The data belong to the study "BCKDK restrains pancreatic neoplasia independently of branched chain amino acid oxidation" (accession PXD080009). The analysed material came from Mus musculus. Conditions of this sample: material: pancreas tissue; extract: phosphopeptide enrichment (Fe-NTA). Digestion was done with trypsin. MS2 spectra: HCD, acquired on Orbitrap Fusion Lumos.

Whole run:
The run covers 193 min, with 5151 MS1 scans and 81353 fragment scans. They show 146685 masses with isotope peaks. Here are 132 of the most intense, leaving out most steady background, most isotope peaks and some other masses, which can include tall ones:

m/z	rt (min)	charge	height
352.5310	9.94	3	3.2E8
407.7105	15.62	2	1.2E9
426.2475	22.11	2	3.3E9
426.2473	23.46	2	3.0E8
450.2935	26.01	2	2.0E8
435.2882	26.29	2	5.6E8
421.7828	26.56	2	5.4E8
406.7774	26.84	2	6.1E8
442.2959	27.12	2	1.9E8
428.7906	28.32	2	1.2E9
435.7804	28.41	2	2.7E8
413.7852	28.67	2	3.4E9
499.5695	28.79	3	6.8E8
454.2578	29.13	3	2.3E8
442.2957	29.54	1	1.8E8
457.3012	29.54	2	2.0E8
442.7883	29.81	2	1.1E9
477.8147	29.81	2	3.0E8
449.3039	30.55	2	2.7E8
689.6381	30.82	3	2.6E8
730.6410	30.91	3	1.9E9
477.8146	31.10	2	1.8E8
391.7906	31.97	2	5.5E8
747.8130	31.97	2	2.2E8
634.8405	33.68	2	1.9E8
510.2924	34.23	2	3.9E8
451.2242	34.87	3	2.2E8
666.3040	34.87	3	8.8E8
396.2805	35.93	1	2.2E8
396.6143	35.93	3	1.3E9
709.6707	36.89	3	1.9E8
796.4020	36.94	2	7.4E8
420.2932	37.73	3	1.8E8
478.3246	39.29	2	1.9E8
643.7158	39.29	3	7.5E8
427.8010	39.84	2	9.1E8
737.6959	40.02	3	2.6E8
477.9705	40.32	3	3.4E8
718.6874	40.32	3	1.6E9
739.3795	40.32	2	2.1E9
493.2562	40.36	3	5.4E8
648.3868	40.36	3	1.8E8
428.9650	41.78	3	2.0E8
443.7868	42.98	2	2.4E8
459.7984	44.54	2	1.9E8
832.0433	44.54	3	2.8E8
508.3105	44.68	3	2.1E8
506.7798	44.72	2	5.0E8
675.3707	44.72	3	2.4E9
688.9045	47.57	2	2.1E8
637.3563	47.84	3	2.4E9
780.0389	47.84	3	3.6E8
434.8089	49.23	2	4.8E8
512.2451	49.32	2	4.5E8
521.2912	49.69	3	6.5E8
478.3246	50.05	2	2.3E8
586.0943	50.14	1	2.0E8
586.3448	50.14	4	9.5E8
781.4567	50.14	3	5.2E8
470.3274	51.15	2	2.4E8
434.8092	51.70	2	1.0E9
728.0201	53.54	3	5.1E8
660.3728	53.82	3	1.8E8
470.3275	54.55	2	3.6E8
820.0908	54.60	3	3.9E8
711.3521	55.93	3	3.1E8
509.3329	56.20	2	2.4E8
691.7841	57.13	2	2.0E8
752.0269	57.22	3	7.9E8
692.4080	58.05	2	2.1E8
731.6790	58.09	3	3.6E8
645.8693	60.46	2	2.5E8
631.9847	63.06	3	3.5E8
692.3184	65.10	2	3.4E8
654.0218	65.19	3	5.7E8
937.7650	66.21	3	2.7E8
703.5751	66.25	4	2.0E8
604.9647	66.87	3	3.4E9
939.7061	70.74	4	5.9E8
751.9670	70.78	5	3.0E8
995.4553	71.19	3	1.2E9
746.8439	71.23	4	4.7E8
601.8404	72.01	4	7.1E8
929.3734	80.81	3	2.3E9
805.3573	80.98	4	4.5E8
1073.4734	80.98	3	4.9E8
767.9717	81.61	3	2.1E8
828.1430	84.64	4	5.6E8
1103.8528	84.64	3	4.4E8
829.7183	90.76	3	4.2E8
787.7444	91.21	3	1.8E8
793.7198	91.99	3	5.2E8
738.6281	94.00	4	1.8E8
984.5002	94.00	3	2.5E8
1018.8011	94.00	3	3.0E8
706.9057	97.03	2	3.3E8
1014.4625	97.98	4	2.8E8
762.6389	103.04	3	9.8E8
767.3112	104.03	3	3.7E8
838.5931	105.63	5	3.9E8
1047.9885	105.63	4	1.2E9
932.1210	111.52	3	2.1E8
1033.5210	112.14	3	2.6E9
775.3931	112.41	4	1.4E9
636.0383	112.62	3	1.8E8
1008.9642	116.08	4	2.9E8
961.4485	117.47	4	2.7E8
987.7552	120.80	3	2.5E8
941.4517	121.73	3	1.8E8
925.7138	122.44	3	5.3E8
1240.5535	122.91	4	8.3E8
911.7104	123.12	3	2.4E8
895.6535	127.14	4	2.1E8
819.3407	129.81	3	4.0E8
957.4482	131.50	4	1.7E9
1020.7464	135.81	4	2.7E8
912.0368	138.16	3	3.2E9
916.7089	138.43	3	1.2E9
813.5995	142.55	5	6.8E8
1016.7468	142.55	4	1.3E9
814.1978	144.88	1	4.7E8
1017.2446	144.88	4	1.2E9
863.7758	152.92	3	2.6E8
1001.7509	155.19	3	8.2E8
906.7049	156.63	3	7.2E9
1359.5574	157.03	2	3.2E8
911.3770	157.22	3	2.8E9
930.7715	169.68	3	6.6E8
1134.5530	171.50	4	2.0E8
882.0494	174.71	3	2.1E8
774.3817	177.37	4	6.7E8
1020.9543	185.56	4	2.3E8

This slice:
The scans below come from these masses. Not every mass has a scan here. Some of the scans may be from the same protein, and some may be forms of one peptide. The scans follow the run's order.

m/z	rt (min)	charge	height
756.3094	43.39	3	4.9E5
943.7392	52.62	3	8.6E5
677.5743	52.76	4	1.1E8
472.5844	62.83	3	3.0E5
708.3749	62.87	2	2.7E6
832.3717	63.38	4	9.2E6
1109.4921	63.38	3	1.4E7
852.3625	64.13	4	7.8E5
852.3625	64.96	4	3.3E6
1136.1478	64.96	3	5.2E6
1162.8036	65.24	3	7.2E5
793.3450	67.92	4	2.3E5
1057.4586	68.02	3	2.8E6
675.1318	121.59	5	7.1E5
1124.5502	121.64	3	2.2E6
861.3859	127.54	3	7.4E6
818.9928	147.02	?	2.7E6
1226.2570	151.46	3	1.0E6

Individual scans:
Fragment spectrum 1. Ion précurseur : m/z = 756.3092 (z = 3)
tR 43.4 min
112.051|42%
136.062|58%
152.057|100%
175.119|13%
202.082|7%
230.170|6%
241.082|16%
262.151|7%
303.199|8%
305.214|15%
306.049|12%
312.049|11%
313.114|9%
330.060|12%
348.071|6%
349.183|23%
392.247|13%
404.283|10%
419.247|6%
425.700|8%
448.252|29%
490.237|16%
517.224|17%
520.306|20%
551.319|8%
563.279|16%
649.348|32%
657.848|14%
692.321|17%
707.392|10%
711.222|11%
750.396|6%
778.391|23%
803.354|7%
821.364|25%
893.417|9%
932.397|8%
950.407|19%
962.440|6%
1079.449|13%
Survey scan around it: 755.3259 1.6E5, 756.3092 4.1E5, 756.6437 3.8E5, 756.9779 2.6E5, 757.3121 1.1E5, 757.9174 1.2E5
Possible identities:
1. (+304.21)-SQEEDS(+79.97)QEEEEDVSSR (near certain, 99%)
Assigned peaks: y(1) at 175.119, y(2) at 262.151, whole tag at 305.214, y(3) at 349.183, b(1) at 392.247, y(4) at 448.252, b(2) at 520.306, y(5) at 563.279, b(3) at 649.348, y(6) at 692.321, a(4) at 750.396, b(4) at 778.391, y(7)-H2O at 803.354, y(7) at 821.364, b(5) at 893.417, y(8)-H2O at 932.397, y(8) at 950.407, b(6)-H3PO4 at 962.440, y(9) at 1079.449

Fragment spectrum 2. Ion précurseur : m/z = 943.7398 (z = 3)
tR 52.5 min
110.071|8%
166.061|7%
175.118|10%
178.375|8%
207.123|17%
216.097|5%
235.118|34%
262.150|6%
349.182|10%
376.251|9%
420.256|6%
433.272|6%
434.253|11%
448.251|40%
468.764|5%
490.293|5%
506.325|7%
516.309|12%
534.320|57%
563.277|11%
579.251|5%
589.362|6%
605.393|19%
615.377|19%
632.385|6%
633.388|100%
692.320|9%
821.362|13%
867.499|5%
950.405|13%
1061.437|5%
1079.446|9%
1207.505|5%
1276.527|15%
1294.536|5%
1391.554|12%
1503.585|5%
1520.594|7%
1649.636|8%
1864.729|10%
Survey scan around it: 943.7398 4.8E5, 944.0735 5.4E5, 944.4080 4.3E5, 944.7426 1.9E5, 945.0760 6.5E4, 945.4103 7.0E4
Relative to scan 1, the neutral mass is about 562.29 Da heavier. Shared peaks include that scan's y(2), y(3), y(4), y(5), y(6), y(7), y(8) and y(9).
Possible identities:
1. (+304.21)-AGTVPHSQEEDS(+79.97)QEEEEDVSSR (very likely, 85%)
2. (+304.21)-AGTVPHS(+79.97)QEEDSQEEEEDVSSR (long shot, 15%)
Same sequence; the site is what is uncertain.
Assigned peaks, taking the likeliest candidate: imm. H at 110.071, y(1) at 175.118, int. PH-CO at 207.123, int. SQ at 216.097, int. PH at 235.118, y(2) at 262.150, y(3) at 349.182, b(1) at 376.251, b(2) at 433.272, b(6) 2+ at 434.253, y(4) at 448.251, b(7)-H2O 2+ at 468.764, a(3) at 506.325, b(3)-H2O at 516.309, b(3) at 534.320, y(5) at 563.277, int. PHSQE at 579.251, a(4) at 605.393, b(4)-H2O at 615.377, b(4) at 633.388, y(6) at 692.320, y(7) at 821.362, b(6) at 867.499, y(8) at 950.405, y(9)-H2O at 1061.437, y(9) at 1079.446, y(10) at 1207.505, y(11)-H3PO4 at 1276.527, y(12)-H3PO4 at 1391.554, y(13)-H3PO4 at 1520.594, y(14)-H3PO4 at 1649.636, y(16)-H3PO4 at 1864.729

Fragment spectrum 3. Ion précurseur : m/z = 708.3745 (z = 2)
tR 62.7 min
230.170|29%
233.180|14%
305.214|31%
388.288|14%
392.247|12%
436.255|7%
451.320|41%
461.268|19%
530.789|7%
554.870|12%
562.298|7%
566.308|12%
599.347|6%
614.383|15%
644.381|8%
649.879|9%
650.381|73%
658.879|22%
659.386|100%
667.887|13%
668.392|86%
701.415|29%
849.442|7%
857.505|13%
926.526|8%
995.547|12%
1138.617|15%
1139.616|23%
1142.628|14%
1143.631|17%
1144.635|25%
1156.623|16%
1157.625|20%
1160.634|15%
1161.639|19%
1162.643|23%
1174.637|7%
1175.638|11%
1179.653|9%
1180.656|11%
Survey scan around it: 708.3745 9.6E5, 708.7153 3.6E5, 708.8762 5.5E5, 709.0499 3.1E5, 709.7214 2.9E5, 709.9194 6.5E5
Possible identities:
1. (+304.21)-SS(+79.97)GVSYK(+304.21) (near certain, 98%)
Assigned peaks: whole tag at 305.214, b(1) at 392.247, y(1) at 451.320, b(2)-H3PO4 at 461.268, y(2) at 614.383, p-H3PO4 2+ at 659.386, y(3) at 701.415, y(5) at 857.505, y(6)-H3PO4 at 926.526

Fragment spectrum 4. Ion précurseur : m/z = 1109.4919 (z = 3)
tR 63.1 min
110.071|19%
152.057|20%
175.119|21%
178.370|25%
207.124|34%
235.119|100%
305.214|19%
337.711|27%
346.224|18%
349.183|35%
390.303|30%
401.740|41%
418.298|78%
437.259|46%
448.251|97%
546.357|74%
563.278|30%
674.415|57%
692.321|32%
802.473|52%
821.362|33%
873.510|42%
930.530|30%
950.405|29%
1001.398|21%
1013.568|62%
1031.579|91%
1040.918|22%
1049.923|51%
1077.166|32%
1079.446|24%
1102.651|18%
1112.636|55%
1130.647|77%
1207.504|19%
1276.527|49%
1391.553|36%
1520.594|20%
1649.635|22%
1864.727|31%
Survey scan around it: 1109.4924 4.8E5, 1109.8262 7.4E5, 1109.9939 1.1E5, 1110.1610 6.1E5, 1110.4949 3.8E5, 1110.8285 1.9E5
Compared with scan 2, this peptide measures about 497.26 Da heavier. Shared peaks include scan 2's y(3), y(4), y(5), y(6), y(7), y(8), y(9) and y(10). Shifted by that mass: that scan's b(1) to 873.510 (b(5) here), b(2) to 930.530 (b(6) here), b(3) to 1031.579 (b(7) here), b(4) to 1130.647 (b(8) here).
Possible identities:
1. (+304.21)-IQQQAGTVPHSQEEDS(+79.97)QEEEEDVSSR (near certain, 99%)
Assigned peaks: imm. H at 110.071, y(1) at 175.119, int. PH-CO at 207.124, int. PH at 235.119, whole tag at 305.214, y(3) at 349.183, a(1) at 390.303, b(1) at 418.298, y(4) at 448.251, b(2) at 546.357, y(5) at 563.278, b(3) at 674.415, y(6) at 692.321, b(4) at 802.473, y(7) at 821.362, b(5) at 873.510, b(6) at 930.530, y(8) at 950.405, y(17)-H3PO4 2+ at 1001.398, b(7)-H2O at 1013.568, b(7) at 1031.579, y(18)-H3PO4 2+ at 1049.923, y(9) at 1079.446, a(8) at 1102.651, b(8)-H2O at 1112.636, b(8) at 1130.647, y(10) at 1207.504, y(11)-H3PO4 at 1276.527, y(12)-H3PO4 at 1391.553, y(13)-H3PO4 at 1520.594, y(14)-H3PO4 at 1649.635, y(16)-H3PO4 at 1864.727

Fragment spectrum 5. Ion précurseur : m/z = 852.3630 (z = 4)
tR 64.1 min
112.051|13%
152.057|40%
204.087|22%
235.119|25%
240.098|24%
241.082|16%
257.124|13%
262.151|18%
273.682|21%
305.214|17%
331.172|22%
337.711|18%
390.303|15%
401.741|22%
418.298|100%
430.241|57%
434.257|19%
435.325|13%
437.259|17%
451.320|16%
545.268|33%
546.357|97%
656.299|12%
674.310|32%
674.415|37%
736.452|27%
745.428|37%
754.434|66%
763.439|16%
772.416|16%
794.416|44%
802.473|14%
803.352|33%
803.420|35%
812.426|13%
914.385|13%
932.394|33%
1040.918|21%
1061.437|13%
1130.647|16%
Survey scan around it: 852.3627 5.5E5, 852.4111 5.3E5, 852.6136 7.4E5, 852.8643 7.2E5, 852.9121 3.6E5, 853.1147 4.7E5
Possible identities:
1. (+304.21)-IQQQAGTVPHS(+79.97)QEEDSQEEEEDVS(+79.97)SR (toss-up, 45%)
2. (+304.21)-IQQQAGTVPHSQEEDS(+79.97)QEEEEDVS(+79.97)SR (toss-up, 40%)
3. (+304.21)-IQQQAGT(+79.97)VPHSQEEDSQEEEEDVS(+79.97)SR (long shot, 5%)
Same sequence; the site is what is uncertain.
Assigned peaks, taking the likeliest candidate: int. PH at 235.119, int. QQ at 257.124, y(2) at 262.151, whole tag at 305.214, y(3)-H3PO4 at 331.172, a(1) at 390.303, b(1) at 418.298, y(4)-H3PO4 at 430.241, y(5)-H3PO4 at 545.268, b(2) at 546.357, y(6)-H3PO4 at 674.310, b(3) at 674.415, b(4) at 802.473, y(7)-H3PO4 at 803.352, y(8)-H3PO4 at 932.394, y(9)-H3PO4 at 1061.437, b(8) at 1130.647

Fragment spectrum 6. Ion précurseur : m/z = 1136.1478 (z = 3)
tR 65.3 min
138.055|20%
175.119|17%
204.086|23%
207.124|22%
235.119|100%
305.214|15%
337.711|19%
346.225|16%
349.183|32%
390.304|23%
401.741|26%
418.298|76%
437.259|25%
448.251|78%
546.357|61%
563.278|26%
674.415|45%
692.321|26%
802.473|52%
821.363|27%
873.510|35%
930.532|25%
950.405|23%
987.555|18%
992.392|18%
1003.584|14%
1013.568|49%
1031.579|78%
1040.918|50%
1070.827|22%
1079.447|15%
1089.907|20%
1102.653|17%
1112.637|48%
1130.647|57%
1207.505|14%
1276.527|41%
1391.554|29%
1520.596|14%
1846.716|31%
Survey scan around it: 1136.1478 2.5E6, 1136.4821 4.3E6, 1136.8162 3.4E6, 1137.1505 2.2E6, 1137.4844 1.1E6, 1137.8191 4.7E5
Compared with scan 4, this peptide measures about 79.97 Da heavier. Recurring here: that scan's y(3), y(4), y(5), y(6), y(7), y(8), y(9) and y(10).
Possible identities:
1. (+304.21)-IQQQAGTVPHS(+79.97)QEEDS(+79.97)QEEEEDVSSR (near certain, 99%)
Assigned peaks: y(1) at 175.119, int. PH-CO at 207.124, int. PH at 235.119, whole tag at 305.214, y(3) at 349.183, a(1) at 390.304, b(1) at 418.298, y(4) at 448.251, b(2) at 546.357, y(5) at 563.278, b(3) at 674.415, y(6) at 692.321, b(4) at 802.473, y(7) at 821.363, b(5) at 873.510, b(6) at 930.532, y(8) at 950.405, a(7) at 1003.584, b(7)-H2O at 1013.568, b(7) at 1031.579, y(9) at 1079.447, y(18)-H3PO4 2+ at 1089.907, a(8) at 1102.653, b(8)-H2O at 1112.637, b(8) at 1130.647, y(10) at 1207.505, y(11)-H3PO4 at 1276.527, y(12)-H3PO4 at 1391.554, y(13)-H3PO4 at 1520.596

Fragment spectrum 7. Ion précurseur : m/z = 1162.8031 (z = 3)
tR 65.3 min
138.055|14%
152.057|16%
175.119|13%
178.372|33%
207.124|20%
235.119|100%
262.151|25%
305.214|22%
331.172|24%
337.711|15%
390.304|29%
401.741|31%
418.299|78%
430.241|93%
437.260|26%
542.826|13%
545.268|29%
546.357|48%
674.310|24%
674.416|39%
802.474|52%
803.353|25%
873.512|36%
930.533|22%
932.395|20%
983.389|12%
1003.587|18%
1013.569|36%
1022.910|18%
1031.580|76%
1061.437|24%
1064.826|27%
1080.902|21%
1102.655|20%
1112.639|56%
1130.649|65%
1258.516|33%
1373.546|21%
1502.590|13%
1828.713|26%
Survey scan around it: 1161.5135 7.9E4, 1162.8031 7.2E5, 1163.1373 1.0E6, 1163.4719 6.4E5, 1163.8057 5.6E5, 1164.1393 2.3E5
Relative to scan 6, this peptide measures about 79.97 Da heavier. Shared peaks include that scan's b(2), b(3), b(4), b(5), b(6), b(7), b(8) and y(1).
Possible identities:
1. (+304.21)-IQQQAGTVPHS(+79.97)QEEDS(+79.97)QEEEEDVS(+79.97)SR (likely, 80%)
2. (+304.21)-IQQQAGTVPHS(+79.97)QEEDS(+79.97)QEEEEDVSS(+79.97)R (long shot, 5%)
Same sequence; the site is what is uncertain.
Assigned peaks, taking the likeliest candidate: y(1) at 175.119, int. PH-CO at 207.124, int. PH at 235.119, y(2) at 262.151, whole tag at 305.214, y(3)-H3PO4 at 331.172, a(1) at 390.304, b(1) at 418.299, y(4)-H3PO4 at 430.241, y(5)-H3PO4 at 545.268, b(2) at 546.357, y(6)-H3PO4 at 674.310, b(3) at 674.416, b(4) at 802.474, y(7)-H3PO4 at 803.353, b(5) at 873.512, b(6) at 930.533, y(8)-H3PO4 at 932.395, a(7) at 1003.587, b(7)-H2O at 1013.569, b(7) at 1031.580, y(9)-H3PO4 at 1061.437, a(8) at 1102.655, b(8)-H2O at 1112.639, b(8) at 1130.649

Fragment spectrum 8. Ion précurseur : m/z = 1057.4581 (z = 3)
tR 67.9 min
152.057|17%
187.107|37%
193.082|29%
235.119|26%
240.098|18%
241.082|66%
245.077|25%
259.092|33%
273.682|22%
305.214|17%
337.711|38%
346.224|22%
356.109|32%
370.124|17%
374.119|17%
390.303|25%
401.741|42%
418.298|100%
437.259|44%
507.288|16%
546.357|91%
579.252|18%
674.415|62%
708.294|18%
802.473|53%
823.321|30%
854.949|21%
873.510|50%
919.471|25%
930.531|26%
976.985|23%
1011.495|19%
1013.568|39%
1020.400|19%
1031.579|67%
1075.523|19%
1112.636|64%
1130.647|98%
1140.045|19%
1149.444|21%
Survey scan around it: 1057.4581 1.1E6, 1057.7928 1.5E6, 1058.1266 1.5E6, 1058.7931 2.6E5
Against scan 4, the neutral mass is about 156.10 Da lighter. The peaks in common include scan 4's b(1), b(2), b(3), b(4), b(5), b(6), b(7) and b(8). Moved by the same mass: scan 4's y(3) to 193.082 (y(2) here).
Possible identities:
1. (+304.21)-IQQQAGTVPHSQEEDS(+79.97)QEEEEDVSS (near certain, 99%)
Assigned peaks: int. VS at 187.107, y(2) at 193.082, int. PH at 235.119, int. EE-H2O at 241.082, int. ED at 245.077, int. EE at 259.092, whole tag at 305.214, int. EED-H2O at 356.109, int. EED at 374.119, a(1) at 390.303, b(1) at 418.298, b(2) at 546.357, int. PHSQE at 579.252, b(3) at 674.415, int. PHSQEE at 708.294, b(4) at 802.473, b(13) 2+ at 854.949, b(5) at 873.510, b(14) 2+ at 919.471, b(6) at 930.531, b(15) 2+ at 976.985, b(16)-H3PO4 2+ at 1011.495, b(7)-H2O at 1013.568, b(7) at 1031.579, b(17)-H3PO4 2+ at 1075.523, b(8)-H2O at 1112.636, b(8) at 1130.647, b(18)-H3PO4 2+ at 1140.045

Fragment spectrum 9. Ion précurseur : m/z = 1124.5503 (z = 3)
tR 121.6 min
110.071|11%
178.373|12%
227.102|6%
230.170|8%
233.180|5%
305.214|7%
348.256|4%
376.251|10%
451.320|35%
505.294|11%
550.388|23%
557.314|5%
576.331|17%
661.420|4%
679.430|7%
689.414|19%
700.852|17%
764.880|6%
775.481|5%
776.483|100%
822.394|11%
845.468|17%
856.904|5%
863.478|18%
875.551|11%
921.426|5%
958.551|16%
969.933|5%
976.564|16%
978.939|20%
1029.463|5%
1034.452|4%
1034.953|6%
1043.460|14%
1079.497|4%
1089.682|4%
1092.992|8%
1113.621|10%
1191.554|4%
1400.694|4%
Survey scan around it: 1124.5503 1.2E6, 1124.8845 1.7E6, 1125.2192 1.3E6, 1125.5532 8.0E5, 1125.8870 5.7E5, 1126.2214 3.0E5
Possible identities:
1. (+304.21)-AEALSSLHGDDQDS(+79.97)EDEVLTVPEVK(+304.21) (near certain, 99%)
Assigned peaks: imm. H at 110.071, int. PE at 227.102, whole tag at 305.214, a(1) at 348.256, b(1) at 376.251, y(1) at 451.320, b(2) at 505.294, y(2) at 550.388, b(8) 2+ at 557.314, b(3) at 576.331, y(3)-H2O at 661.420, y(3) at 679.430, b(4) at 689.414, b(11) 2+ at 700.852, b(12) 2+ at 764.880, y(4) at 776.483, b(13) 2+ at 822.394, b(6)-H2O at 845.468, b(14)-H3PO4 2+ at 856.904, b(6) at 863.478, y(5) at 875.551, b(15)-H3PO4 2+ at 921.426, b(7)-H2O at 958.551, b(7) at 976.564, b(16)-H3PO4 2+ at 978.939, b(17)-H3PO4 2+ at 1043.460, y(7) at 1089.682, b(18)-H3PO4 2+ at 1092.992, b(8) at 1113.621, b(11) at 1400.694

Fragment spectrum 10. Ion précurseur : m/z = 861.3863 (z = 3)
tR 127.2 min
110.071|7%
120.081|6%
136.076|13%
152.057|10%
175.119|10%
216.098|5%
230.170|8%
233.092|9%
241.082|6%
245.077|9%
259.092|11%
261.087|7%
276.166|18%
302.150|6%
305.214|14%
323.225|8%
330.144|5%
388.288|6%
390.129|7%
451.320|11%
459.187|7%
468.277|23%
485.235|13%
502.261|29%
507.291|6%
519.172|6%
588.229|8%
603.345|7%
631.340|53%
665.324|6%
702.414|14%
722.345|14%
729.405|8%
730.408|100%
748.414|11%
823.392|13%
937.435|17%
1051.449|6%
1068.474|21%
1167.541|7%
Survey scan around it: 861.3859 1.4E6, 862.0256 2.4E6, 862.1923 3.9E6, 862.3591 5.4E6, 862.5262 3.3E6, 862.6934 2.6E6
Possible identities:
1. (+304.21)-YYVPS(+79.97)YEEVMNTGYPETR (likely, 70%)
2. (+304.21)-YYVPSY(+79.97)EEVMNTGYPETR (long shot, 30%)
Same sequence; the site is what is uncertain.
Assigned peaks, taking the likeliest candidate: imm. Y at 136.076, y(1) at 175.119, int. NT at 216.098, int. EE-H2O at 241.082, int. EE at 259.092, y(2) at 276.166, whole tag at 305.214, b(1) at 468.277, y(4)-NH3 at 485.235, y(4) at 502.261, a(2) at 603.345, b(2) at 631.340, y(5) at 665.324, a(3) at 702.414, y(6) at 722.345, b(3) at 730.408, y(7) at 823.392, y(8) at 937.435, y(9)-NH3 at 1051.449, y(9) at 1068.474, y(10) at 1167.541

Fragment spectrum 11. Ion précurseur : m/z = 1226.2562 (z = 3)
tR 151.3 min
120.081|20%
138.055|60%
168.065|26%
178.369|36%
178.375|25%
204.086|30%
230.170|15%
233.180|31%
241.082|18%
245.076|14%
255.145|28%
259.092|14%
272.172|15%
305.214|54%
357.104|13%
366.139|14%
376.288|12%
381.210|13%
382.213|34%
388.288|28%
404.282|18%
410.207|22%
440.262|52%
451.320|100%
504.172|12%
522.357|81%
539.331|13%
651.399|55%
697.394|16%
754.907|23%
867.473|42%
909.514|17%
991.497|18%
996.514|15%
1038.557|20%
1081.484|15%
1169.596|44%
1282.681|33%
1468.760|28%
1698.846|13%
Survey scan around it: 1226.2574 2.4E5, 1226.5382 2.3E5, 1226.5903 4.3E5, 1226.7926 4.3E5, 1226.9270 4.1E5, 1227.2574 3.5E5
Possible identities:
1. (+304.21)-VS(+79.97)K(+304.21)EEETDENETEWLMEEIQVPAPR (likely, 65%)
2. (+304.21)-VSK(+304.21)EEET(+79.97)DENETEWLMEEIQVPAPR (long shot, 35%)
Same sequence; the site is what is uncertain.
Assigned peaks, taking the likeliest candidate: y(2)-NH3 at 255.145, y(2) at 272.172, whole tag at 305.214, a(1) at 376.288, b(1) at 404.282, y(4) at 440.262, y(5) at 539.331, b(7)-H3PO4 2+ at 697.394, b(8)-H3PO4 2+ at 754.907, y(8) at 909.514, b(12)-H3PO4 2+ at 991.497, y(9) at 1038.557, y(10) at 1169.596, y(11) at 1282.681, y(12) at 1468.760, y(14) at 1698.846

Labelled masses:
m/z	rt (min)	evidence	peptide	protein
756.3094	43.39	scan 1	(+304.21)-SQEEDS(+79.97)QEEEEDVSSR	Tmem51
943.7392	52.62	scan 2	(+304.21)-AGTVPHSQEEDS(+79.97)QEEEEDVSSR (site uncertain)	Tmem51
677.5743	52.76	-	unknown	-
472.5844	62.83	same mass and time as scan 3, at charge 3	(+304.21)-SS(+79.97)GVSYK(+304.21)	Igf2r
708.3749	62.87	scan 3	(+304.21)-SS(+79.97)GVSYK(+304.21)	Igf2r
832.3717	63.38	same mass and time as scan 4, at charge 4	(+304.21)-IQQQAGTVPHSQEEDS(+79.97)QEEEEDVSSR	Tmem51
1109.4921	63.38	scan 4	(+304.21)-IQQQAGTVPHSQEEDS(+79.97)QEEEEDVSSR	Tmem51
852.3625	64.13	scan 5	(+304.21)-IQQQAGTVPHS(+79.97)QEEDSQEEEEDVS(+79.97)SR (site uncertain)	Tmem51
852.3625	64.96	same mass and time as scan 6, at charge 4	(+304.21)-IQQQAGTVPHS(+79.97)QEEDS(+79.97)QEEEEDVSSR	Tmem51
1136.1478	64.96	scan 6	(+304.21)-IQQQAGTVPHS(+79.97)QEEDS(+79.97)QEEEEDVSSR	Tmem51
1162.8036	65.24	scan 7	(+304.21)-IQQQAGTVPHS(+79.97)QEEDS(+79.97)QEEEEDVS(+79.97)SR (site uncertain)	Tmem51
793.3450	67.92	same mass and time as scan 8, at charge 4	(+304.21)-IQQQAGTVPHSQEEDS(+79.97)QEEEEDVSS	Tmem51
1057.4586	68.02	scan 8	(+304.21)-IQQQAGTVPHSQEEDS(+79.97)QEEEEDVSS	Tmem51
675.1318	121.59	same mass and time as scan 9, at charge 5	(+304.21)-AEALSSLHGDDQDS(+79.97)EDEVLTVPEVK(+304.21)	Igf2r
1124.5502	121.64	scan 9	(+304.21)-AEALSSLHGDDQDS(+79.97)EDEVLTVPEVK(+304.21)	Igf2r
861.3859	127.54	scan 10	(+304.21)-YYVPS(+79.97)YEEVMNTGYPETR (site uncertain)	Tmem51
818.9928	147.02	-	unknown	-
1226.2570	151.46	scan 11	(+304.21)-VS(+79.97)K(+304.21)EEETDENETEWLMEEIQVPAPR (site uncertain)	Igf2r

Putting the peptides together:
- Scans 1, 2, 4, 5, 6, 7, 8 and 10: 5 peptides of Transmembrane protein 51 (Tmem51, Q99LG1). These scans cover residues 99-142 of its 249 residues.
- Scans 3, 9 and 11: 3 peptides of Cation-independent mannose-6-phosphate receptor (Igf2r, Q07113). These scans cover residues 2336-2342, 2346-2370 and 2388-2412 of its 2483 residues.